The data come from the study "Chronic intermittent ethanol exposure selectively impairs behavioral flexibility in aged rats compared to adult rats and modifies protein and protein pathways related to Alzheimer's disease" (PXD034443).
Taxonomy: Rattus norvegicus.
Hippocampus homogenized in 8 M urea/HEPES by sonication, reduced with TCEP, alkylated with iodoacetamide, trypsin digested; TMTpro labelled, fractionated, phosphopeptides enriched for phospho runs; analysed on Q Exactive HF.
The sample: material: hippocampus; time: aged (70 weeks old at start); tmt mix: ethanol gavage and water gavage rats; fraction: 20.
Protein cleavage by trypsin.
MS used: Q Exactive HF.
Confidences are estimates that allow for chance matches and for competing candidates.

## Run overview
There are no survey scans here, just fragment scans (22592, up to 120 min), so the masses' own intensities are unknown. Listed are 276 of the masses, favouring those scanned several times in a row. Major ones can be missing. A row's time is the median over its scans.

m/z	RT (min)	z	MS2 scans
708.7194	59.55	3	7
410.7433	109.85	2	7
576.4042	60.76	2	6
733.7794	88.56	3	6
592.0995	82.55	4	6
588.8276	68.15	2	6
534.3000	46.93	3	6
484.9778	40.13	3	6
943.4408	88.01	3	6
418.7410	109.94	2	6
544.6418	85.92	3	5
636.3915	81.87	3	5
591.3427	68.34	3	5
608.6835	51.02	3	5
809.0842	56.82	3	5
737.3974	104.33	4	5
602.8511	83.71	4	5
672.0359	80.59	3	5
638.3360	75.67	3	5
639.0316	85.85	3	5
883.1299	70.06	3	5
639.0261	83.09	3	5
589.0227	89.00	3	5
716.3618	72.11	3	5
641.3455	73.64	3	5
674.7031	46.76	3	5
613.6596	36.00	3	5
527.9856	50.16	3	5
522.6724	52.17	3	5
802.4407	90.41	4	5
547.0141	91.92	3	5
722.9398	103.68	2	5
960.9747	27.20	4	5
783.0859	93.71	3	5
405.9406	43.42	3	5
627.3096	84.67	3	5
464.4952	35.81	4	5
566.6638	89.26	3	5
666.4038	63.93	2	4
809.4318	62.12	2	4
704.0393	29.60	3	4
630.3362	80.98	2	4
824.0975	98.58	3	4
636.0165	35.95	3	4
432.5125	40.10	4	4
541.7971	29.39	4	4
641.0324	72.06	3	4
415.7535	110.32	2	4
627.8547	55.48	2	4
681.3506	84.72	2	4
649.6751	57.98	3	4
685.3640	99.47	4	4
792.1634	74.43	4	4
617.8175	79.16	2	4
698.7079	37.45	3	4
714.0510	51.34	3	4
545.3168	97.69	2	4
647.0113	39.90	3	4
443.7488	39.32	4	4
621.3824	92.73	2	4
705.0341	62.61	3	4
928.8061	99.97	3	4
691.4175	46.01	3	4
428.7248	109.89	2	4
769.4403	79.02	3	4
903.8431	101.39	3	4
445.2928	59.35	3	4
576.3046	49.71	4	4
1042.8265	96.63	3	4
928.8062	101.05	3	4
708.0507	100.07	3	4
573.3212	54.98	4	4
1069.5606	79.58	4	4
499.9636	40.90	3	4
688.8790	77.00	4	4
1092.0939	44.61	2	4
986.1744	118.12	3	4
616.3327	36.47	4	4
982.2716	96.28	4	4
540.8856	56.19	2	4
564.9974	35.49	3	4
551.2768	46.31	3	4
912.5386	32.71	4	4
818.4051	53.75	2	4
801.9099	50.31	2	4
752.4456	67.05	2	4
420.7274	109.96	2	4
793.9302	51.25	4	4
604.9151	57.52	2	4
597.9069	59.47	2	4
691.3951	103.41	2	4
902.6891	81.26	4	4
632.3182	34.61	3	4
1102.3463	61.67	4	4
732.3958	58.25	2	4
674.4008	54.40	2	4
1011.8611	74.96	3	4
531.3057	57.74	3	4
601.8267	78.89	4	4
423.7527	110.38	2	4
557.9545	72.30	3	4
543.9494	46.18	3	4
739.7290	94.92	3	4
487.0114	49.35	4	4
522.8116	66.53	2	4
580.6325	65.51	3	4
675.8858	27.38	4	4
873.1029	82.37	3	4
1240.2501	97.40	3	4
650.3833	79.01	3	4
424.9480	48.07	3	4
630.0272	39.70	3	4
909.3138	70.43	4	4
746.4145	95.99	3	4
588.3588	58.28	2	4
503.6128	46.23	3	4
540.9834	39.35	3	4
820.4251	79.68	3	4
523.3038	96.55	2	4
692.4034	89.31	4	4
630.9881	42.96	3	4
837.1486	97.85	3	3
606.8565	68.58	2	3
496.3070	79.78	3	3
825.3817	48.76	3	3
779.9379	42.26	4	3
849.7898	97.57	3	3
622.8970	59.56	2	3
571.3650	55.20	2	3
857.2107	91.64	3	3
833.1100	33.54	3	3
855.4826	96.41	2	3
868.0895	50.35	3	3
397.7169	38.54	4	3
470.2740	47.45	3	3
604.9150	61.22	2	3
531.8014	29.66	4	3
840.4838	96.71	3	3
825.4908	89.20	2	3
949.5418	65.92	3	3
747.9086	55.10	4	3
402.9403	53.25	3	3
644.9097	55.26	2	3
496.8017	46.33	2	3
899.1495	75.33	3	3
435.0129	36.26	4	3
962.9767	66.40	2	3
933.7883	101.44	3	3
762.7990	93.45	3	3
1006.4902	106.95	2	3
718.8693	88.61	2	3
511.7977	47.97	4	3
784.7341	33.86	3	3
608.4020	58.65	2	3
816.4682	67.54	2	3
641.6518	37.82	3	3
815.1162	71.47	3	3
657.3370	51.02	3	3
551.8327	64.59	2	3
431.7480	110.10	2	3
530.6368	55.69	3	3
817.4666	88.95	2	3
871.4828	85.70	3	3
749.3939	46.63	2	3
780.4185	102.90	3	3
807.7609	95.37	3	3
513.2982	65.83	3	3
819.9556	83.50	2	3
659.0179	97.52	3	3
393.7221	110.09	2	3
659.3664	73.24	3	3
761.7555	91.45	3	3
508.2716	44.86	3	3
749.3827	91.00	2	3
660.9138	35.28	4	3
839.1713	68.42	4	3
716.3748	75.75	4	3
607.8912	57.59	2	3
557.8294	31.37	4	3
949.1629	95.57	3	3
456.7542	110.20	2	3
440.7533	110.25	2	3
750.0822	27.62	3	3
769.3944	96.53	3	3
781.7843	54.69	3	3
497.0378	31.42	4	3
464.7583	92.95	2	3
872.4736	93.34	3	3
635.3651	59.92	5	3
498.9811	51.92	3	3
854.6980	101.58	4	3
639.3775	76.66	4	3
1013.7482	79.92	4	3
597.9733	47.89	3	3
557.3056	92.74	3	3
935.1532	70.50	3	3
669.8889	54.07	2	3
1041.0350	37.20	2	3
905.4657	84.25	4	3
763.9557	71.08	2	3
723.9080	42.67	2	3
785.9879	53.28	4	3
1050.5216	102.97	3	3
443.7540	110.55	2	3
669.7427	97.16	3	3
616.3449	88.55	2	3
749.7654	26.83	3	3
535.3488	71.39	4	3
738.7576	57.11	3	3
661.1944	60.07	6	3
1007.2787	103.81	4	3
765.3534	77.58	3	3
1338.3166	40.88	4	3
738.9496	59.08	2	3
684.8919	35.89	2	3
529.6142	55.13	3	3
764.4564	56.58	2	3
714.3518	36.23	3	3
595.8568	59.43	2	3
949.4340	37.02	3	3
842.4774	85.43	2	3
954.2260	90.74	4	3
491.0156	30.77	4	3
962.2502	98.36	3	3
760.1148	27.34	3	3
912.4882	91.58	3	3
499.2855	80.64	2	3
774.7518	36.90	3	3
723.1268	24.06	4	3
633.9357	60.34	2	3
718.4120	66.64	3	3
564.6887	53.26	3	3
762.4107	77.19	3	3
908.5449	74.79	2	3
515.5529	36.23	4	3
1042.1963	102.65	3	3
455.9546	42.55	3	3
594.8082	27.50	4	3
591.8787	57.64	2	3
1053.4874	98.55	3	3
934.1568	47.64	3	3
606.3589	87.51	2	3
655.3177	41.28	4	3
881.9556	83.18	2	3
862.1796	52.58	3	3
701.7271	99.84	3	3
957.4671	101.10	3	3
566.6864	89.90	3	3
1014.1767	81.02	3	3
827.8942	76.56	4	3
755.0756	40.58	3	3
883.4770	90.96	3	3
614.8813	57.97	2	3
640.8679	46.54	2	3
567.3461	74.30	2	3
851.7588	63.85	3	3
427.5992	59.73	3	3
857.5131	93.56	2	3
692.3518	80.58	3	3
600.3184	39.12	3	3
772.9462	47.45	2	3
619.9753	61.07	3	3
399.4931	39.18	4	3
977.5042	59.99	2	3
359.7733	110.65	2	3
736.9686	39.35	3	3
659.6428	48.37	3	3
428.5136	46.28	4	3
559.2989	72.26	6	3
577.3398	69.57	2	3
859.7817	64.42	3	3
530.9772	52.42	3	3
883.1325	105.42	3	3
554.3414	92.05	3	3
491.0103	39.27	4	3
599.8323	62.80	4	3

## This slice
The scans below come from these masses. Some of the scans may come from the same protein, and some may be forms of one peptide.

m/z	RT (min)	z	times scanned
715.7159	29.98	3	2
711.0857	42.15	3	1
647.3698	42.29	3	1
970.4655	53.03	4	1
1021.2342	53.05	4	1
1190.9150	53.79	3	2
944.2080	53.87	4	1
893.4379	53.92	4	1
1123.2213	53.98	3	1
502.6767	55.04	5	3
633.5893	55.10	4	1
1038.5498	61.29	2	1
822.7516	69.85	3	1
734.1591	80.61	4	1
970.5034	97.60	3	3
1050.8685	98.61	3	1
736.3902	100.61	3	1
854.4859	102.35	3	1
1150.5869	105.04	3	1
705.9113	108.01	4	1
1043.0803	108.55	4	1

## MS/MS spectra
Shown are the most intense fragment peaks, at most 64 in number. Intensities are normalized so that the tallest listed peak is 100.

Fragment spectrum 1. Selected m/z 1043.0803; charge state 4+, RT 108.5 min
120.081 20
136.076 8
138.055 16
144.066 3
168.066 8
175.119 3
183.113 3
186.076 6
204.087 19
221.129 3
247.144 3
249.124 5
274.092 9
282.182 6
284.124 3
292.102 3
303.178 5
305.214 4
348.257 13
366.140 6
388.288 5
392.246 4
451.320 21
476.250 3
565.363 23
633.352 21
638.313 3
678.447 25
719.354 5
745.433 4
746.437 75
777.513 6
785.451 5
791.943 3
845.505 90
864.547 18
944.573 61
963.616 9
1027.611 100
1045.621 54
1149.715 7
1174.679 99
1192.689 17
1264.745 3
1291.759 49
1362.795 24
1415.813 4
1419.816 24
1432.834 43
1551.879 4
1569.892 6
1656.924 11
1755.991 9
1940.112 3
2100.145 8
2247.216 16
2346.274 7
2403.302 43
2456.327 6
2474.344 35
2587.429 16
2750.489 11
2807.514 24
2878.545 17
Candidates:
1) (+304.21)-AEQLVVTFVAGYIAGVFC(+57.02)AIVSHPADSVVSVLNK(+304.21) (near certain)
Annotation: imm. F = 120.081 | imm. Y = 136.076 | int TF-CO = 221.129 | int FV = 247.144 | int TF = 249.124 | int PAD = 284.124 | tag ion = 305.214 | a1 = 348.257 | y1 = 451.320 | y2 = 565.363 | b3 = 633.352 | y3 = 678.447 | b4 = 746.437 | y4 = 777.513 | y12(2+) = 785.451 | b5 = 845.505 | y5 = 864.547 | b6 = 944.573 | y6 = 963.616 | b7-H2O = 1027.611 | b7 = 1045.621 | y8 = 1149.715 | b8-H2O = 1174.679 | b8 = 1192.689 | y9 = 1264.745 | b9 = 1291.759 | b10 = 1362.795 | y11-NH3 = 1415.813 | b11 = 1419.816 | y11 = 1432.834 | y12-H2O = 1551.879 | y12 = 1569.892 | y13 = 1656.924 | y14 = 1755.991 | y16 = 1940.112 | y17 = 2100.145 | y18 = 2247.216 | y19 = 2346.274 | y20 = 2403.302 | y21-H2O = 2456.327 | y21 = 2474.344 | y22 = 2587.429 | y23 = 2750.489 | y24 = 2807.514 | y25 = 2878.545

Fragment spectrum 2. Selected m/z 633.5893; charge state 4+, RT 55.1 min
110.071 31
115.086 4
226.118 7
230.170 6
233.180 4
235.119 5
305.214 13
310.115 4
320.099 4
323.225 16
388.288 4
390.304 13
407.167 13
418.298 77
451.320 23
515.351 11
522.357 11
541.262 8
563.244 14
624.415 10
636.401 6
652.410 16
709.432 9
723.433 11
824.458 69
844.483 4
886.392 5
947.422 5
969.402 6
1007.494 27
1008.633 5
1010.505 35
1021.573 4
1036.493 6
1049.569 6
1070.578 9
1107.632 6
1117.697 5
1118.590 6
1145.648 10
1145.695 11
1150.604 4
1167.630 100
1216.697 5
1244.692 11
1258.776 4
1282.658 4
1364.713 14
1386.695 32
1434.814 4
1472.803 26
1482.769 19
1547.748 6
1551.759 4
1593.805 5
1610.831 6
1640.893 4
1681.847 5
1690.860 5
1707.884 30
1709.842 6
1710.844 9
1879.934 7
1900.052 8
Candidates:
1) (+304.21)-IPHGDPQSLDPPEVSNAK(+304.21), carrying a sodium ion in place of a proton (+21.982 Da) at an undetermined site (very likely)
Annotation: imm. H = 110.071 | int PQ = 226.118 | int PH = 235.119 | tag ion = 305.214 | int HGD = 310.115 | a1 = 390.304 | int PHGD = 407.167 | b1 = 418.298 | y1 = 451.320 | b2 = 515.351 | y2 = 522.357 | int PQSLD = 541.262 | a3 = 624.415 | y3 = 636.401 | b3 = 652.410 | b4 = 709.432 | y4 = 723.433 | b5 = 824.458 | a7 = 1021.573 | b7 = 1049.569 | y7 = 1070.578 | b8-H2O = 1118.590 | y8-NH3 = 1150.604 | y8 = 1167.630 | y9 = 1282.658 | b10 = 1364.713 | y11 = 1482.769 | y12-NH3 = 1593.805 | y12 = 1610.831 | a13 = 1681.847 | y13-NH3 = 1690.860 | y13 = 1707.884 | b13 = 1709.842 | b13+i = 1710.844 | y15 = 1879.934

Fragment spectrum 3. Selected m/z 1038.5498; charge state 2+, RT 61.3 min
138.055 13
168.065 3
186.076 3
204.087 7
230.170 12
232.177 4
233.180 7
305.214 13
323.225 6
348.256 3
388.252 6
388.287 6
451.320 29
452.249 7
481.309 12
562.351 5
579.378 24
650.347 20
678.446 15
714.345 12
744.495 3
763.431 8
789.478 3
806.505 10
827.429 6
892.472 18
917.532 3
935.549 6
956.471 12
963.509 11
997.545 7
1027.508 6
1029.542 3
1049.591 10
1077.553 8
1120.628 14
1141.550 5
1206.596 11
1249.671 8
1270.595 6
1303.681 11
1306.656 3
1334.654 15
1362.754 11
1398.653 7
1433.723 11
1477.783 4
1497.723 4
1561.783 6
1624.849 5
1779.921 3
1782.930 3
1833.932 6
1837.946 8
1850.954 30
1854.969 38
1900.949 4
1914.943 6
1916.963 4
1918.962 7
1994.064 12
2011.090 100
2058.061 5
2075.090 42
Candidates:
1) (+304.21)-M(+15.99)FDLEANEQVQK(+304.21) (near certain)
Annotation: tag ion = 305.214 | y1 = 451.320 | b1 = 452.249 | y2-NH3 = 562.351 | y2 = 579.378 | b3-CH4SO = 650.347 | y3 = 678.446 | b3 = 714.345 | b4-CH4SO = 763.431 | y4-NH3 = 789.478 | y4 = 806.505 | b4 = 827.429 | b5-CH4SO = 892.472 | y5-H2O = 917.532 | y5 = 935.549 | b5 = 956.471 | b6-CH4SO = 963.509 | b6 = 1027.508 | precursor-H2O(2+) = 1029.542 | y6 = 1049.591 | b7-CH4SO = 1077.553 | y7 = 1120.628 | b7 = 1141.550 | b8-CH4SO = 1206.596 | y8 = 1249.671 | b8 = 1270.595 | b9-CH4SO = 1334.654 | y9 = 1362.754 | b9 = 1398.653 | b10-CH4SO = 1433.723 | y10 = 1477.783 | b10 = 1497.723 | b11-CH4SO = 1561.783 | y11 = 1624.849

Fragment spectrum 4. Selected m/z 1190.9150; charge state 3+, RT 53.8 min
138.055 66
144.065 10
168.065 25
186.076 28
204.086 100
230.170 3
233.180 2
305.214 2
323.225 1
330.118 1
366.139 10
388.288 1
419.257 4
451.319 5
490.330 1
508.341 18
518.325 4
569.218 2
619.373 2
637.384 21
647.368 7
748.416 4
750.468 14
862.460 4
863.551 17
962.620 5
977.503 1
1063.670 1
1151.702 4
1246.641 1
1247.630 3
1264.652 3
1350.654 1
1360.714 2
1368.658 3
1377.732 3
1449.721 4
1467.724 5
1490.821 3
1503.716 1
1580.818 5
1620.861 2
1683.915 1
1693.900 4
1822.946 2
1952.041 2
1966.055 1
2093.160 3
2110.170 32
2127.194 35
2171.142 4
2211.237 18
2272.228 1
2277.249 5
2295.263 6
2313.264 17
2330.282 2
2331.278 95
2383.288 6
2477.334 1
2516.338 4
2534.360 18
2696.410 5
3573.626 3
Candidates: unknown

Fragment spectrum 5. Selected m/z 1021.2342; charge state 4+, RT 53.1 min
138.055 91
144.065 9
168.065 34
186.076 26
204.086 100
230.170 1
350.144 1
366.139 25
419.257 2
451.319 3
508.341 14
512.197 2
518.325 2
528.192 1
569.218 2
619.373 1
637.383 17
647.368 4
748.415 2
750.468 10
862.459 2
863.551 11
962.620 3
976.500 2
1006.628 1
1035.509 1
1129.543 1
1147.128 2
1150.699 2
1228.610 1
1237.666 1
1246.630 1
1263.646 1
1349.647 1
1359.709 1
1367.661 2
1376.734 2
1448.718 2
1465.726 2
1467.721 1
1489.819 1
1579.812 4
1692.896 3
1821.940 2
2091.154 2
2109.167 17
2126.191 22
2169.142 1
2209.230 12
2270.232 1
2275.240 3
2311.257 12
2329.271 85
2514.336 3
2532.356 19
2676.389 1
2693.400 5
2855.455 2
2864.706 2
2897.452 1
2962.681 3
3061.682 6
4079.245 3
Candidates:
1) (+304.21)-NVETNNSTVLIEGK(+304.21), glycosylated (about 1956 Da of glycan, composition uncertain) (very likely)
Annotation: HexNAc fragment = 138.055 | HexNAc fragment = 144.065 | HexNAc-2H2O = 168.065 | HexNAc-H2O = 186.076 | HexNAc = 204.086 | HexHexNAc = 366.139 | b1 = 419.257 | y1 = 451.319 | y2 = 508.341 | HexHexNAcFuc = 512.197 | b2 = 518.325 | Hex2HexNAc = 528.192 | a3 = 619.373 | y3 = 637.383 | b3 = 647.368 | b4 = 748.415 | y4 = 750.468 | b5 = 862.459 | y5 = 863.551 | y6 = 962.620 | b6 = 976.500 | y8 = 1150.699 | b9-NH3 = 1246.630 | b9 = 1263.646 | b10-NH3 = 1359.709 | b10 = 1376.734 | b11 = 1489.819 | Y0 = 2126.191 | Y1 = 2329.271 | Y2 = 2532.356

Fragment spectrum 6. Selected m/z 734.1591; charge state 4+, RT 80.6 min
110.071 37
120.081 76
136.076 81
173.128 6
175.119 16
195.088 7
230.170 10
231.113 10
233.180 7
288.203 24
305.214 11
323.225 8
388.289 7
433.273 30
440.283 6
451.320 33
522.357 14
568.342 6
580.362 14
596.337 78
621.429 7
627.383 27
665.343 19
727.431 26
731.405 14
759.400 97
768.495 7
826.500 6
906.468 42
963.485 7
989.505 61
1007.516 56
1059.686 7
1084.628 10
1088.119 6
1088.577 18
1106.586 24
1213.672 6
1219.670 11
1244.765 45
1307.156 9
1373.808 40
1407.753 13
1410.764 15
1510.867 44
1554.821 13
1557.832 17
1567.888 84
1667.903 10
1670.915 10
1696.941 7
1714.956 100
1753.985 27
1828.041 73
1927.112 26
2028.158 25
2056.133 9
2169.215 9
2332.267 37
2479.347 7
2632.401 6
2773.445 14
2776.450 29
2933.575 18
Candidates:
1) (+304.21)-QYYFTVLFGHEGQK(+304.21)PLELR (near certain)
Annotation: imm. H = 110.071 | imm. F = 120.081 | imm. Y = 136.076 | y1 = 175.119 | int GH = 195.088 | y2 = 288.203 | tag ion = 305.214 | b1 = 433.273 | a2 = 568.342 | b2 = 596.337 | y5 = 627.383 | a3 = 731.405 | b3 = 759.400 | b4 = 906.468 | b5-H2O = 989.505 | b5 = 1007.516 | y6 = 1059.686 | y16(2+) = 1088.119 | b6-H2O = 1088.577 | b6 = 1106.586 | b7 = 1219.670 | y8 = 1244.765 | y9 = 1373.808 | y10 = 1510.867 | y11 = 1567.888 | y12-H2O = 1696.941 | y12 = 1714.956 | y13 = 1828.041 | y14 = 1927.112 | y15 = 2028.158

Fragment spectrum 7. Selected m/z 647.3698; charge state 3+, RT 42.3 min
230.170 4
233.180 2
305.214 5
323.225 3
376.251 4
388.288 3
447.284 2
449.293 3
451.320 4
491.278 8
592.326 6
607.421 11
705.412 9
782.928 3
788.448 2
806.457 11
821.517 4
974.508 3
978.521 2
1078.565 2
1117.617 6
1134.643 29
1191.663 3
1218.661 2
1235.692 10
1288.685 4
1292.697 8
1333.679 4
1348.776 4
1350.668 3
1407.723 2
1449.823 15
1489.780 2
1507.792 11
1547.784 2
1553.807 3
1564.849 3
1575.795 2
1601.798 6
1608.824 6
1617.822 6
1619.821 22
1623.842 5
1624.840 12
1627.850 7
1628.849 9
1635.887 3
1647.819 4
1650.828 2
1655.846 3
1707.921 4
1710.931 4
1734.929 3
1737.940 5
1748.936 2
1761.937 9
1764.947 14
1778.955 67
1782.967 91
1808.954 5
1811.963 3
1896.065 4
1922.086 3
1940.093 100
Candidates:
1) (+304.21)-ADTLTPSEVDRK(+304.21) (near certain)
Annotation: tag ion = 305.214 | b1 = 376.251 | y1 = 451.320 | b2 = 491.278 | b3 = 592.326 | y2 = 607.421 | b4 = 705.412 | y11(2+) = 782.928 | b5-H2O = 788.448 | b5 = 806.457 | y4 = 821.517 | y7-NH3 = 1117.617 | y7 = 1134.643 | b9 = 1218.661 | y8 = 1235.692 | b10 = 1333.679 | y9 = 1348.776 | y10 = 1449.823 | b11 = 1489.780 | y11 = 1564.849 | precursor = 1940.093

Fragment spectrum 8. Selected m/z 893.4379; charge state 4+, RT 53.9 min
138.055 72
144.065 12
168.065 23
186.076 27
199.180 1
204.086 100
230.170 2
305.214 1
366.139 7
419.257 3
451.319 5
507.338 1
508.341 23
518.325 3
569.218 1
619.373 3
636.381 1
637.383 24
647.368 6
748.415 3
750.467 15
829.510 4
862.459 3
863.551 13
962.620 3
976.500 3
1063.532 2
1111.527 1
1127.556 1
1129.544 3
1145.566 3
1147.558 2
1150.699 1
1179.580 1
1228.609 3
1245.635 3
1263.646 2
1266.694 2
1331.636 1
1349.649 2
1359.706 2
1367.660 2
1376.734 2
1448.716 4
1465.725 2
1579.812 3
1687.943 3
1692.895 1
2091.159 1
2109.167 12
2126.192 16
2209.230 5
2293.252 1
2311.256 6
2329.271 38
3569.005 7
Candidates:
1) (+304.21)-NVETNNSTVLIEGK(+304.21) with an N-glycan of about 1445 Da, composition not settled (very likely)
Annotation: HexNAc fragment = 138.055 | HexNAc fragment = 144.065 | HexNAc-2H2O = 168.065 | HexNAc-H2O = 186.076 | HexNAc = 204.086 | tag ion = 305.214 | HexHexNAc = 366.139 | b1 = 419.257 | y1 = 451.319 | y2 = 508.341 | b2 = 518.325 | a3 = 619.373 | y3 = 637.383 | b3 = 647.368 | b4 = 748.415 | y4 = 750.467 | b5 = 862.459 | y5 = 863.551 | y6 = 962.620 | b6 = 976.500 | b7 = 1063.532 | b8-NH3 = 1147.558 | y8 = 1150.699 | b9-H2O = 1245.635 | b9 = 1263.646 | b10-NH3 = 1359.706 | b10 = 1376.734 | Y0 = 2126.192 | Y1 = 2329.271

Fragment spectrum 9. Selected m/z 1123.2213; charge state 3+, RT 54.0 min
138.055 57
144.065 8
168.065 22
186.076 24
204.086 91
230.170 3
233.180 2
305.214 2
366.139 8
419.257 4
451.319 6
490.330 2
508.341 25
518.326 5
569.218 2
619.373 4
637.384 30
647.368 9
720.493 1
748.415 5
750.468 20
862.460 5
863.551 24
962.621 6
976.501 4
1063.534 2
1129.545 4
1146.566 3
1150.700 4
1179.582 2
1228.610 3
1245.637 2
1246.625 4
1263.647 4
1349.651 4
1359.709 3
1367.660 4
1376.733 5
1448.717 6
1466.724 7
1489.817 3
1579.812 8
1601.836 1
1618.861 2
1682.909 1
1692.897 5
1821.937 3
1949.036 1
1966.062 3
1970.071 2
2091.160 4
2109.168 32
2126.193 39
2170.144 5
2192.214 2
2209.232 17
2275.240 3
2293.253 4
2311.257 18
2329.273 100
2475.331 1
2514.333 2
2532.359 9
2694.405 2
Candidates:
1) (+304.21)-NVETNNSTVLIEGK(+304.21) + an N-glycan of composition HexNAc3Hex3Fuc1 (+1241.454 Da) (site open) (very likely)
Annotation: HexNAc fragment = 138.055 | HexNAc fragment = 144.065 | HexNAc-2H2O = 168.065 | HexNAc-H2O = 186.076 | HexNAc = 204.086 | tag ion = 305.214 | HexHexNAc = 366.139 | b1 = 419.257 | y1 = 451.319 | a2 = 490.330 | y2 = 508.341 | b2 = 518.326 | a3 = 619.373 | y3 = 637.384 | b3 = 647.368 | b4 = 748.415 | y4 = 750.468 | b5 = 862.460 | y5 = 863.551 | y6 = 962.621 | b6 = 976.501 | b7 = 1063.534 | b8-H2O = 1146.566 | y8 = 1150.700 | b9-H2O = 1245.637 | b9-NH3 = 1246.625 | b9 = 1263.647 | b10-NH3 = 1359.709 | b10 = 1376.733 | b11 = 1489.817 | b12-NH3 = 1601.836 | b12 = 1618.861 | Y0 = 2126.193 | Y1 = 2329.273 | Y1+Fuc = 2475.331 | Y2 = 2532.359 | Y3 = 2694.405

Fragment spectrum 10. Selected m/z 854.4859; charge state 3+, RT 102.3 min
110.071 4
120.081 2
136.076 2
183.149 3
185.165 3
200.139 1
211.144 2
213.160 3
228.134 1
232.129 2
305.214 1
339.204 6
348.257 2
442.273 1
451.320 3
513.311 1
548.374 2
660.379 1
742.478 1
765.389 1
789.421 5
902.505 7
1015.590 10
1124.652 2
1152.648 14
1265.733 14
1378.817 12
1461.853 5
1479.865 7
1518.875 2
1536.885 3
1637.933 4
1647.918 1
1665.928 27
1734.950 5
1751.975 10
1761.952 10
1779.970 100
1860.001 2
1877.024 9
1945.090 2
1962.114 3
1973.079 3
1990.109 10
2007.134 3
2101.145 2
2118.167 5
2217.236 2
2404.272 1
Candidates:
1) (+304.21)-HAFEIIHLLTGENPLQVLVN (near certain)
Annotation: imm. H = 110.071 | imm. F = 120.081 | int PL-CO = 183.149 | int VL-CO = 185.165 | int QV-CO = 200.139 | int PL = 211.144 | int VL = 213.160 | int QV = 228.134 | y2 = 232.129 | tag ion = 305.214 | int PLQ = 339.204 | b1 = 442.273 | b2 = 513.311 | b3 = 660.379 | b4 = 789.421 | b5 = 902.505 | b6 = 1015.590 | a7 = 1124.652 | b7 = 1152.648 | b8 = 1265.733 | b9 = 1378.817 | b10-H2O = 1461.853 | b10 = 1479.865 | b11-H2O = 1518.875 | b11 = 1536.885 | a12 = 1637.933 | b12-H2O = 1647.918 | b12 = 1665.928 | a13 = 1751.975 | b13-H2O = 1761.952 | b13 = 1779.970 | b14-NH3 = 1860.001 | b14 = 1877.024 | a15 = 1962.114 | b15-NH3 = 1973.079 | b15 = 1990.109 | b16-NH3 = 2101.145 | b16 = 2118.167 | b17 = 2217.236

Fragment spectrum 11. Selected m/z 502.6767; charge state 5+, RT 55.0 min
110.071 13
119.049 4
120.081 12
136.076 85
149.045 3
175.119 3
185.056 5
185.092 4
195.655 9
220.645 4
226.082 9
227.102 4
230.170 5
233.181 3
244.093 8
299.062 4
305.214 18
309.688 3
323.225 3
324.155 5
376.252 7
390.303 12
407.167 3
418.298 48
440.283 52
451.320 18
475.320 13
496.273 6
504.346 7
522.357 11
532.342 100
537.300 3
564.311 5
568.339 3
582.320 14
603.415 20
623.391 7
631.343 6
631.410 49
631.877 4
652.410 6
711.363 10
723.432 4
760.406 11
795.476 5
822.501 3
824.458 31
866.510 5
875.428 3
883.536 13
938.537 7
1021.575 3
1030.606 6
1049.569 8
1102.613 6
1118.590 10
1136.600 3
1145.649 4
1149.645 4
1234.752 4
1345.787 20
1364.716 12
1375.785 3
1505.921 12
Relative to scan 2, the neutral mass is about 21.98 Da lighter. Shared peaks include scan 2's b1, b3, b5, b7, b10, y1, y2 and y4. Shifted by that mass: that scan's y8 to 1145.649.
Candidates:
1) (+304.21)-IPHGDPQSLDPPEVSNAK(+304.21) (near certain)
Annotation: imm. H = 110.071 | tag ion = 305.214 | int PPE = 324.155 | a1 = 390.303 | int PHGD = 407.167 | b1 = 418.298 | y1 = 451.320 | y2-H2O = 504.346 | y2 = 522.357 | b3 = 652.410 | y4 = 723.432 | y5 = 822.501 | b5 = 824.458 | a7 = 1021.575 | b7 = 1049.569 | b8-H2O = 1118.590 | b8 = 1136.600 | y8 = 1145.649 | b10 = 1364.716

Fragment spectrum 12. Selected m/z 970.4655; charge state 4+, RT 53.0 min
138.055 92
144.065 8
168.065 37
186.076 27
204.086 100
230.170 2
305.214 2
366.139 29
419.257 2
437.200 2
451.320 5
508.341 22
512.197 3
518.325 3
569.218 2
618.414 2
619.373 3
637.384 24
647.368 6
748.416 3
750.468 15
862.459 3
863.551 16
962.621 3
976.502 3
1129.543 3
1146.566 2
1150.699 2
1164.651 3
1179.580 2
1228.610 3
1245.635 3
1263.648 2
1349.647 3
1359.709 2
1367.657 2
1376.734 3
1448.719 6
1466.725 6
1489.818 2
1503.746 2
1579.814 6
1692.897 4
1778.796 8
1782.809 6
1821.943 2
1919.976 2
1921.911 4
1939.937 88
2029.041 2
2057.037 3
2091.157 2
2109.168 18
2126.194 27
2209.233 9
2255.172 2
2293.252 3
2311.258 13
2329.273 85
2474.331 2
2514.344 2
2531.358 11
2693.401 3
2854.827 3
Candidates:
1) (+304.21)-NVETNNSTVLIEGK(+304.21) plus an N-glycan near 1753 Da; its composition is open (very likely)
Annotation: HexNAc fragment = 138.055 | HexNAc fragment = 144.065 | HexNAc-2H2O = 168.065 | HexNAc-H2O = 186.076 | HexNAc = 204.086 | tag ion = 305.214 | HexHexNAc = 366.139 | b1 = 419.257 | y1 = 451.320 | y2 = 508.341 | HexHexNAcFuc = 512.197 | b2 = 518.325 | a3 = 619.373 | y3 = 637.384 | b3 = 647.368 | b4 = 748.416 | y4 = 750.468 | b5 = 862.459 | y5 = 863.551 | y6 = 962.621 | b6 = 976.502 | b8-H2O = 1146.566 | y8 = 1150.699 | b9-H2O = 1245.635 | b9 = 1263.648 | b10-NH3 = 1359.709 | b10 = 1376.734 | b11 = 1489.818 | Y0 = 2126.194 | Y1 = 2329.273

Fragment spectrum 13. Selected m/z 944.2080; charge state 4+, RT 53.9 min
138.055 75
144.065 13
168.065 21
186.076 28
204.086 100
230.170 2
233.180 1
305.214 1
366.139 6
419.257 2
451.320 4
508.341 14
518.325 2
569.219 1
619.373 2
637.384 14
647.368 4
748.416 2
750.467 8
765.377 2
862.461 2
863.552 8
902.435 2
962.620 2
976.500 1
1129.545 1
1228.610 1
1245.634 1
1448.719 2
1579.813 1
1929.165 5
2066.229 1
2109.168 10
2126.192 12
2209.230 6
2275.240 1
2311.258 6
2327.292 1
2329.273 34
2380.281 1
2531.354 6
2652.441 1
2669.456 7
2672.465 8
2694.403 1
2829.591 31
Candidates:
1) (+304.21)-NVETNNSTVLIEGK(+304.21) with an N-glycan of about 1648 Da, composition not settled (very likely)
Annotation: HexNAc fragment = 138.055 | HexNAc fragment = 144.065 | HexNAc-2H2O = 168.065 | HexNAc-H2O = 186.076 | HexNAc = 204.086 | tag ion = 305.214 | HexHexNAc = 366.139 | b1 = 419.257 | y1 = 451.320 | y2 = 508.341 | b2 = 518.325 | a3 = 619.373 | y3 = 637.384 | b3 = 647.368 | b4 = 748.416 | y4 = 750.467 | b5 = 862.461 | y5 = 863.552 | y6 = 962.620 | b6 = 976.500 | b9-H2O = 1245.634 | Y0 = 2126.192 | Y1 = 2329.273 | Y3 = 2694.403

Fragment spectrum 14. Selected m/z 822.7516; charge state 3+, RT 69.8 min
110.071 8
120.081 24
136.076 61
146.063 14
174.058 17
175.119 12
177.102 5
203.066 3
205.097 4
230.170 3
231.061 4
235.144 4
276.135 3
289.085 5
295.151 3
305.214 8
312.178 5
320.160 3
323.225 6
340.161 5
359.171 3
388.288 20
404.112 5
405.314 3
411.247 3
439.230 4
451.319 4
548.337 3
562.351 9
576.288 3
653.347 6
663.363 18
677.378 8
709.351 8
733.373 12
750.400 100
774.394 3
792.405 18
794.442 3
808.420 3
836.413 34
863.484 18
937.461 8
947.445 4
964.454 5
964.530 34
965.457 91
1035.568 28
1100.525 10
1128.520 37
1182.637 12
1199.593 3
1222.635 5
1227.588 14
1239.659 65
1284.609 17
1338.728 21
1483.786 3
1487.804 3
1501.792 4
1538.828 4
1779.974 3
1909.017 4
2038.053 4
Candidates:
1) (+42.01)-MDDK(+304.21)EYVGFATLPNQVHR (near certain)
Annotation: imm. H = 110.071 | imm. F = 120.081 | imm. Y = 136.076 | a1 = 146.063 | b1 = 174.058 | y1 = 175.119 | int GF-CO = 177.102 | int DD-CO = 203.066 | int GF = 205.097 | int DD = 231.061 | int GFA = 276.135 | b2 = 289.085 | y2-NH3 = 295.151 | tag ion = 305.214 | y2 = 312.178 | int YVG = 320.160 | int PNQ = 340.161 | b3 = 404.112 | y3 = 411.247 | int PNQV = 439.230 | int DK(+304.21) = 548.337 | int K(+304.21)E = 562.351 | int PNQVH = 576.288 | y5 = 653.347 | int DDK(+304.21) = 663.363 | int DK(+304.21)E = 677.378 | y6-NH3 = 733.373 | y6 = 750.400 | int DDK(+304.21)E = 792.405 | a4 = 808.420 | b4 = 836.413 | y7 = 863.484 | a5 = 937.461 | b5-H2O = 947.445 | y8 = 964.530 | b5 = 965.457 | y9 = 1035.568 | a6 = 1100.525 | b6 = 1128.520 | y10 = 1182.637 | a7 = 1199.593 | y11-NH3 = 1222.635 | b7 = 1227.588 | y11 = 1239.659 | b8 = 1284.609 | y12 = 1338.728 | y13-H2O = 1483.786 | y13 = 1501.792

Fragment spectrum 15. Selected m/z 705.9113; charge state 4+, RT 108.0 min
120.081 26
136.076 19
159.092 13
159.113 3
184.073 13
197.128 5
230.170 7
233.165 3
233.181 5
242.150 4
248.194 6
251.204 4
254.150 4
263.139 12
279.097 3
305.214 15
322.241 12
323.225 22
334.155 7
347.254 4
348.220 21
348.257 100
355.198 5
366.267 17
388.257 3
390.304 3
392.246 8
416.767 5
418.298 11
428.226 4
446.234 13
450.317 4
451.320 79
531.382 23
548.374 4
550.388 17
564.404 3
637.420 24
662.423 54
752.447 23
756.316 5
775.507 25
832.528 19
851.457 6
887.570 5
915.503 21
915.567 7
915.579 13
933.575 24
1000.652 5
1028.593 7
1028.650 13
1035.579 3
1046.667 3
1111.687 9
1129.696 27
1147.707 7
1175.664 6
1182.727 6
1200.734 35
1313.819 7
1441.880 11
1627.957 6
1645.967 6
Candidates:
1) (+304.21)-IIMIGTLTALQWFIYDSVK(+304.21) (near certain)
Annotation: imm. F = 120.081 | imm. Y = 136.076 | imm. W = 159.092 | int LQ = 242.150 | int YD = 279.097 | tag ion = 305.214 | int WF = 334.155 | a1 = 390.304 | b1 = 418.298 | int LQW = 428.226 | y1 = 451.320 | b2 = 531.382 | y2 = 550.388 | y3 = 637.420 | b3 = 662.423 | y4 = 752.447 | b4 = 775.507 | b5 = 832.528 | y5 = 915.503 | b6-H2O = 915.567 | b6 = 933.575 | y6 = 1028.593 | b7-H2O = 1028.650 | b7 = 1046.667 | b8-H2O = 1129.696 | b8 = 1147.707 | y7 = 1175.664 | b9-H2O = 1200.734 | b10-H2O = 1313.819 | b11-H2O = 1441.880 | b12-H2O = 1627.957 | b12 = 1645.967

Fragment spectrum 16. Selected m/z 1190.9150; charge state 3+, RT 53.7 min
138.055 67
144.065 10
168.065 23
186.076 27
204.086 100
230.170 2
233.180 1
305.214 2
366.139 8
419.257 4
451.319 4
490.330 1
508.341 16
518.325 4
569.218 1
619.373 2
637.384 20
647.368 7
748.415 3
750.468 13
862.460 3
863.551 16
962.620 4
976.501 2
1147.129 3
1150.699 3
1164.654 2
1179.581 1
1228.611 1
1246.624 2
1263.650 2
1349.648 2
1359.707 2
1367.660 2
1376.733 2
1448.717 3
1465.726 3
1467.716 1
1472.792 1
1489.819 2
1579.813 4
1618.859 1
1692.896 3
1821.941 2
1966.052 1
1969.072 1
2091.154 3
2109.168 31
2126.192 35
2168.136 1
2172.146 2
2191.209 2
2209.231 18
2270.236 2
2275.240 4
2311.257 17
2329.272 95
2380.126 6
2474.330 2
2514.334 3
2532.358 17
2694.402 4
Candidates:
1) (+304.21)-NVETNNSTVLIEGK(+304.21), glycosylated (about 1445 Da of glycan, composition uncertain) (very likely)
Annotation: HexNAc fragment = 138.055 | HexNAc fragment = 144.065 | HexNAc-2H2O = 168.065 | HexNAc-H2O = 186.076 | HexNAc = 204.086 | tag ion = 305.214 | HexHexNAc = 366.139 | b1 = 419.257 | y1 = 451.319 | a2 = 490.330 | y2 = 508.341 | b2 = 518.325 | a3 = 619.373 | y3 = 637.384 | b3 = 647.368 | b4 = 748.415 | y4 = 750.468 | b5 = 862.460 | y5 = 863.551 | y6 = 962.620 | b6 = 976.501 | y8 = 1150.699 | b9-NH3 = 1246.624 | b9 = 1263.650 | b10-NH3 = 1359.707 | b10 = 1376.733 | b11-NH3 = 1472.792 | b11 = 1489.819 | b12 = 1618.859 | Y0 = 2126.192 | Y1 = 2329.272 | Y2 = 2532.358 | Y3 = 2694.402

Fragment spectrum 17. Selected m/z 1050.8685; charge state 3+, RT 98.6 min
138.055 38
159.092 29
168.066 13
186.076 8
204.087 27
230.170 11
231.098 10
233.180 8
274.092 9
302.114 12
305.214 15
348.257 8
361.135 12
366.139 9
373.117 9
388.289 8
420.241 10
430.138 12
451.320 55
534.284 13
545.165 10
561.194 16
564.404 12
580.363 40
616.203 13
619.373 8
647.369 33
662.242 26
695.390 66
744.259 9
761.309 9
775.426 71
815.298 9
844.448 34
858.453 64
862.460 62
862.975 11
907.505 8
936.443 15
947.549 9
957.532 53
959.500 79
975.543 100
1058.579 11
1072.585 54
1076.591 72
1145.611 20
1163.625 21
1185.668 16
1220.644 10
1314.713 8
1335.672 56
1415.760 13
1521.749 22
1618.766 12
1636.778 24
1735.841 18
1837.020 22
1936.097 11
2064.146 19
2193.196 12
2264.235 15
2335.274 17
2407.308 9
Candidates:
1) (+304.21)-DNIQSITSGDWDVTEILTYDEK(+304.21) (near certain)
Annotation: imm. W = 159.092 | int TE = 231.098 | int DW = 302.114 | tag ion = 305.214 | int TSGD = 361.135 | b1 = 420.241 | y1 = 451.320 | b2 = 534.284 | y2 = 580.363 | a3 = 619.373 | b3 = 647.369 | y3 = 695.390 | b4 = 775.426 | b5-H2O = 844.448 | y4 = 858.453 | b5 = 862.460 | a6 = 947.549 | b6-H2O = 957.532 | y5 = 959.500 | b6 = 975.543 | b7-H2O = 1058.579 | y6 = 1072.585 | b7 = 1076.591 | b8-H2O = 1145.611 | b8 = 1163.625 | y7 = 1185.668 | b9 = 1220.644 | y8 = 1314.713 | b10 = 1335.672 | y9 = 1415.760 | b11 = 1521.749 | b12-H2O = 1618.766 | b12 = 1636.778 | b13 = 1735.841

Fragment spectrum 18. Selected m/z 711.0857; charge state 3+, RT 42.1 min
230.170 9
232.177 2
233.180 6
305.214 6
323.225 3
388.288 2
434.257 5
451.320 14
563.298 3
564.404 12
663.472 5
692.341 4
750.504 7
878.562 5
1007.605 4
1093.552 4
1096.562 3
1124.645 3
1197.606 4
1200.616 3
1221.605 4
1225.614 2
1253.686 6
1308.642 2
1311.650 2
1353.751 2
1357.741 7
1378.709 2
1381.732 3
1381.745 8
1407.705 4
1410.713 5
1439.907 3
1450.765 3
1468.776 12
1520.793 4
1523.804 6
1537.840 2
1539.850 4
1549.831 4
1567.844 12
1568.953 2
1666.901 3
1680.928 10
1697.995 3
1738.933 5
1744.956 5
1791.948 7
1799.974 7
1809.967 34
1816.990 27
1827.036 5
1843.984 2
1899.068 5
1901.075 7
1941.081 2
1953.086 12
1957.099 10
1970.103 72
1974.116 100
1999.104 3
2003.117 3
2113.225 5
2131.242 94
Candidates:
1) (+304.21)-EEEK(+304.21)EQSVLK(+304.21) (near certain)
Annotation: tag ion = 305.214 | b1 = 434.257 | y1 = 451.320 | b2 = 563.298 | y2 = 564.404 | y3 = 663.472 | b3 = 692.341 | y4 = 750.504 | y5 = 878.562 | y6 = 1007.605 | b4 = 1124.645 | b5 = 1253.686 | a6 = 1353.751 | b6 = 1381.745 | y7 = 1439.907 | b7-H2O = 1450.765 | b7 = 1468.776 | a8 = 1539.850 | b8-H2O = 1549.831 | b8 = 1567.844 | y8 = 1568.953 | b9 = 1680.928 | y9 = 1697.995 | precursor = 2131.242

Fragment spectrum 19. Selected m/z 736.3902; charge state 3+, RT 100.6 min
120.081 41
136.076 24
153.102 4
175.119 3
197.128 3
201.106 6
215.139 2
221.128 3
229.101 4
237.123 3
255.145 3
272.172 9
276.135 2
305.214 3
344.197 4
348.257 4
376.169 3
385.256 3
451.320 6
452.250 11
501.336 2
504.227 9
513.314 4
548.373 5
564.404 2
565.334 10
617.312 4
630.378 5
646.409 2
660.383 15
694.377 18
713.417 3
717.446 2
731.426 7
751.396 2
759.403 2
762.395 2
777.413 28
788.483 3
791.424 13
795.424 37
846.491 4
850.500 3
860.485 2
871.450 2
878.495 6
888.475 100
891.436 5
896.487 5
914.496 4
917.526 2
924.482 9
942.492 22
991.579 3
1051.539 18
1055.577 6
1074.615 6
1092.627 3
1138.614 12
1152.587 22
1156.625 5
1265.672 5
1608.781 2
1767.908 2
Candidates:
1) (+304.21)-M(+15.99)LETFLTYPMFQIPR (near certain)
Annotation: imm. F = 120.081 | imm. Y = 136.076 | y1 = 175.119 | int LT-H2O = 197.128 | int PM-CO = 201.106 | int LT = 215.139 | int PM = 229.101 | y2-NH3 = 255.145 | y2 = 272.172 | int FQ = 276.135 | tag ion = 305.214 | int PMF = 376.169 | y3 = 385.256 | b1 = 452.250 | b2-CH4SO = 501.336 | int PMFQ = 504.227 | y4 = 513.314 | b2 = 565.334 | int PMFQI = 617.312 | b3-CH4SO = 630.378 | y5 = 660.383 | b3 = 694.377 | b4-CH4SO = 731.426 | b4-H2O = 777.413 | y6 = 791.424 | b4 = 795.424 | y7-NH3 = 871.450 | b5-CH4SO = 878.495 | y7 = 888.475 | a5 = 914.496 | b5-H2O = 924.482 | b5 = 942.492 | b6-CH4SO = 991.579 | y8 = 1051.539 | b6 = 1055.577 | b7-CH4SO = 1092.627 | b7-H2O = 1138.614 | y9 = 1152.587 | b7 = 1156.625 | y10 = 1265.672

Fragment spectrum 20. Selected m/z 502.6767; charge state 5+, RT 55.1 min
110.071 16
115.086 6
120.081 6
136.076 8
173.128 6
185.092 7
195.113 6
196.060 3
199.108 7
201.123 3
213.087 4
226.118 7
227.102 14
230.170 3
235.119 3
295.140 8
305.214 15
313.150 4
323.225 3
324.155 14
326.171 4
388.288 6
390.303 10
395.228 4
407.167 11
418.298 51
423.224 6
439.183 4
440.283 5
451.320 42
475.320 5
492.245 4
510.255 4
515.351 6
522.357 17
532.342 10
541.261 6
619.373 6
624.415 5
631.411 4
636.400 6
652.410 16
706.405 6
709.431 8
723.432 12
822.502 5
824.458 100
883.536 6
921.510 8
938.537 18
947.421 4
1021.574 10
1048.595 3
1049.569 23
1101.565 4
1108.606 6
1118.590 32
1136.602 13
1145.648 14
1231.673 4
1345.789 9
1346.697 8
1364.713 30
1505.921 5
The same precursor as scan 11 and at about the same time. Recurring here: that scan's b7, b8, b10, y1, y2, y4, y5 and y8.
Candidates:
1) (+304.21)-IPHGDPQSLDPPEVSNAK(+304.21) (near certain)
Annotation: imm. H = 110.071 | int SL-CO = 173.128 | int DP-CO = 185.092 | int PP = 195.113 | int PE-CO = 199.108 | int SL = 201.123 | int DP = 213.087 | int PQ = 226.118 | int PE = 227.102 | int PH = 235.119 | int PQS-H2O = 295.140 | tag ion = 305.214 | int PQS = 313.150 | int PPE = 324.155 | int LDP = 326.171 | a1 = 390.303 | int PHGD = 407.167 | b1 = 418.298 | int LDPP = 423.224 | int DPPE = 439.183 | y1 = 451.320 | int PPEVS = 510.255 | b2 = 515.351 | y2 = 522.357 | int PQSLD = 541.261 | y3-NH3 = 619.373 | a3 = 624.415 | y3 = 636.400 | b3 = 652.410 | y4-NH3 = 706.405 | b4 = 709.431 | y4 = 723.432 | y5 = 822.502 | b5 = 824.458 | b6 = 921.510 | a7 = 1021.574 | y7 = 1048.595 | b7 = 1049.569 | a8 = 1108.606 | b8-H2O = 1118.590 | b8 = 1136.602 | y8 = 1145.648 | b9-H2O = 1231.673 | b10-H2O = 1346.697 | b10 = 1364.713

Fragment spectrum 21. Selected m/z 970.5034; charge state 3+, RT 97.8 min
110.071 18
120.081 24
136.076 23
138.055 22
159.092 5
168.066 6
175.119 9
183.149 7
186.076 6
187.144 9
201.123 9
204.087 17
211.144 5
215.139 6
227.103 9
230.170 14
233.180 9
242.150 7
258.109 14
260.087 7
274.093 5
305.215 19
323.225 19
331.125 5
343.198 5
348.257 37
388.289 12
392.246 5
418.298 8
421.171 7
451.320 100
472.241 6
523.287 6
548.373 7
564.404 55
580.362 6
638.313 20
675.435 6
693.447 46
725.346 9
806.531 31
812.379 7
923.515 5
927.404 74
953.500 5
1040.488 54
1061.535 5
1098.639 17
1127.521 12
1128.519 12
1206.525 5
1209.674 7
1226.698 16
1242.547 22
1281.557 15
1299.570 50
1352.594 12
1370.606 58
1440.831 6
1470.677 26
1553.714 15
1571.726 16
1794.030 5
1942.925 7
Candidates:
1) (+304.21)-SMDSSDLSDGAVTLQEYLELK(+304.21) (near certain)
Annotation: imm. Y = 136.076 | int TL-CO = 187.144 | int LS = 201.123 | int TL = 215.139 | int LQ = 242.150 | int QE = 258.109 | int SDG = 260.087 | tag ion = 305.215 | int SDGA = 331.125 | int TLQ = 343.198 | b1 = 392.246 | int QEY = 421.171 | y1 = 451.320 | int TLQE = 472.241 | b2 = 523.287 | y2 = 564.404 | b3 = 638.313 | y3-H2O = 675.435 | y3 = 693.447 | b4 = 725.346 | y4 = 806.531 | b5 = 812.379 | b6 = 927.404 | b7 = 1040.488 | y6 = 1098.639 | b8 = 1127.521 | b8+i = 1128.519 | y7-NH3 = 1209.674 | y7 = 1226.698 | b9 = 1242.547 | b10-H2O = 1281.557 | b10 = 1299.570 | b11-H2O = 1352.594 | b11 = 1370.606 | y9 = 1440.831

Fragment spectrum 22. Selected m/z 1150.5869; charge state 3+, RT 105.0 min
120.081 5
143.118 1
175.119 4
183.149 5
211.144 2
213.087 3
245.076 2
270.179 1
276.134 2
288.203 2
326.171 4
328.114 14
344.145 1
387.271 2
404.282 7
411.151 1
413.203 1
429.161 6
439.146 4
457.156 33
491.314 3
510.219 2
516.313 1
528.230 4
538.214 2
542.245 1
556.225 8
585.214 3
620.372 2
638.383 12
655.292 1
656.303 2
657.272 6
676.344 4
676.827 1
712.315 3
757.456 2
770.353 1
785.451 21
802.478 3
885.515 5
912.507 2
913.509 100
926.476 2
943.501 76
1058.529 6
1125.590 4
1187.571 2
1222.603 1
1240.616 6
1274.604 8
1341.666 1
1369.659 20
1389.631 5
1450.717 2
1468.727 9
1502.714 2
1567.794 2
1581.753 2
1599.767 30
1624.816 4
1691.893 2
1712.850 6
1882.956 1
Candidates:
1) (+304.21)-VSFFQPDDEVVGILPLDSEDPGLC(+57.02)EVIR (near certain)
Annotation: imm. F = 120.081 | y1 = 175.119 | int LP-CO = 183.149 | int LP = 211.144 | int PD = 213.087 | int DE = 245.076 | int VGI = 270.179 | int FQ = 276.134 | y2 = 288.203 | int PLD = 326.171 | int PDD = 328.114 | int DEV = 344.145 | y3 = 387.271 | b1 = 404.282 | int PLDS = 413.203 | int SEDP = 429.161 | int PDDE = 457.156 | b2 = 491.314 | y4 = 516.313 | int PLDSE = 542.245 | int PDDEV = 556.225 | b3-H2O = 620.372 | b3 = 638.383 | int PDDEVV = 655.292 | int PGLC(+57.02)EV = 656.303 | int PLDSED = 657.272 | y5 = 676.344 | a4 = 757.456 | b4 = 785.451 | a5 = 885.515 | b5 = 913.509 | y8-NH3 = 926.476 | y8 = 943.501 | y9 = 1058.529 | b7 = 1125.590 | y10 = 1187.571 | b8-H2O = 1222.603 | b8 = 1240.616 | y11 = 1274.604 | a9 = 1341.666 | b9 = 1369.659 | y12 = 1389.631 | b10-H2O = 1450.717 | b10 = 1468.727 | y13 = 1502.714 | b11 = 1567.794 | y14-H2O = 1581.753 | y14 = 1599.767 | b12 = 1624.816 | y15 = 1712.850 | y17 = 1882.956

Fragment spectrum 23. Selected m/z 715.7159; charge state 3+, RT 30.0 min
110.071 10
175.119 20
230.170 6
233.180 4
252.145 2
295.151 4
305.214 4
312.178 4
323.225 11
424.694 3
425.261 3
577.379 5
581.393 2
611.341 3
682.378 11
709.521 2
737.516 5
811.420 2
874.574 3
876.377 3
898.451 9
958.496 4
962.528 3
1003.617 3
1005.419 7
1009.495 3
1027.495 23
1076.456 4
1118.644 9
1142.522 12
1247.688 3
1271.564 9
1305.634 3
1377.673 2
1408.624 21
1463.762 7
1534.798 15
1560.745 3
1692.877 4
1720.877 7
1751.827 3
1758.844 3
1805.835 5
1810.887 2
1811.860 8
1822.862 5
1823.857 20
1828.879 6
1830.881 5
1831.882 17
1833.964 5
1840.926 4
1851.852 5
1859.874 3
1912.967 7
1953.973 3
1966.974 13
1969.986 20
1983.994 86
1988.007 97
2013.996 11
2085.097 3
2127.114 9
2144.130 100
Candidates:
1) (+304.21)-K(+304.21)HEDESEAWLHR (near certain)
Annotation: imm. H = 110.071 | y1 = 175.119 | y2-NH3 = 295.151 | tag ion = 305.214 | y2 = 312.178 | y3 = 425.261 | y4 = 611.341 | y5 = 682.378 | a1 = 709.521 | b1 = 737.516 | y6 = 811.420 | b2 = 874.574 | y7 = 898.451 | b3 = 1003.617 | y8 = 1027.495 | b4 = 1118.644 | y9 = 1142.522 | b5 = 1247.688 | y10 = 1271.564 | y11 = 1408.624 | b7 = 1463.762 | b8 = 1534.798 | a9 = 1692.877 | b9 = 1720.877 | b10 = 1833.964

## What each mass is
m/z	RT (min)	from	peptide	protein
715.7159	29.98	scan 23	(+304.21)-K(+304.21)HEDESEAWLHR	Dpp6
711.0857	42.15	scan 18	(+304.21)-EEEK(+304.21)EQSVLK(+304.21)	Rims2
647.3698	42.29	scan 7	(+304.21)-ADTLTPSEVDRK(+304.21)	Septin4
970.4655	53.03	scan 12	(+304.21)-NVETNNSTVLIEGK(+304.21), glycosylated (about 1753 Da of glycan, composition uncertain)	Dpp6
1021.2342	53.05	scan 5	(+304.21)-NVETNNSTVLIEGK(+304.21) carrying about 1956 Da of N-glycan of unsettled composition	Dpp6
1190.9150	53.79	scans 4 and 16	(+304.21)-NVETNNSTVLIEGK(+304.21) carrying about 1445 Da of N-glycan of unsettled composition	Dpp6
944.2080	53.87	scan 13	(+304.21)-NVETNNSTVLIEGK(+304.21) plus an N-glycan near 1648 Da; its composition is open	Dpp6
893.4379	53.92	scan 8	(+304.21)-NVETNNSTVLIEGK(+304.21), glycosylated (about 1445 Da of glycan, composition uncertain)	Dpp6
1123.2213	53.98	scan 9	(+304.21)-NVETNNSTVLIEGK(+304.21) with an N-glycan of composition HexNAc3Hex3Fuc1 (+1241.454 Da); the site is not settled	Dpp6
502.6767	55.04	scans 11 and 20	(+304.21)-IPHGDPQSLDPPEVSNAK(+304.21)	Dpp6
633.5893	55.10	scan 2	(+304.21)-IPHGDPQSLDPPEVSNAK(+304.21) plus a sodium ion in place of a proton (+21.982 Da), site not determined	Dpp6
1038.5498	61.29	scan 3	(+304.21)-M(+15.99)FDLEANEQVQK(+304.21)	Dpp6
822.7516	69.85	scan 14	(+42.01)-MDDK(+304.21)EYVGFATLPNQVHR	a variant or close relative of Septin4
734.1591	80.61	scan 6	(+304.21)-QYYFTVLFGHEGQK(+304.21)PLELR	Rasgrf2
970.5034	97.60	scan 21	(+304.21)-SMDSSDLSDGAVTLQEYLELK(+304.21)	Git1
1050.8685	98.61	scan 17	(+304.21)-DNIQSITSGDWDVTEILTYDEK(+304.21)	Dpp6
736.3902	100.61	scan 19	(+304.21)-M(+15.99)LETFLTYPMFQIPR	Rasgrf2
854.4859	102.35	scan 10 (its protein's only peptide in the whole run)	(+304.21)-HAFEIIHLLTGENPLQVLVN	Rps5 (rests on one peptide)
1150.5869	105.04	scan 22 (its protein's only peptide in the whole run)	(+304.21)-VSFFQPDDEVVGILPLDSEDPGLC(+57.02)EVIR	Cryzl1 (rests on one peptide)
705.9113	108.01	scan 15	(+304.21)-IIMIGTLTALQWFIYDSVK(+304.21)	Slc25a3
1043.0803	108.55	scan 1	(+304.21)-AEQLVVTFVAGYIAGVFC(+57.02)AIVSHPADSVVSVLNK(+304.21)	Slc25a3

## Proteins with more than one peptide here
- Scans 1 and 15: 2 peptides of Solute carrier family 25 member 3 (Slc25a3, P16036). These scans cover residues 254-287 and 313-331 of its 356 residues.
- Scans 2, 3, 5, 8, 9, 11, 12, 13, 16, 17, 20 and 23: 5 peptides of A-type potassium channel modulatory protein DPP6 (Dpp6, P46101). These scans cover residues 163-176, 218-235, 415-426, 469-490 and 567-578 of its 859 residues.
- Scans 6 and 19: 2 peptides of Ras-specific guanine nucleotide-releasing factor 2 (Rasgrf2, Q99JE4). These scans cover residues 96-114 and 376-390 of its 1190 residues.
- Scans 7 and 14: 2 peptides of Septin-4 (Septin4, A0A096MJN4) or of its close relatives.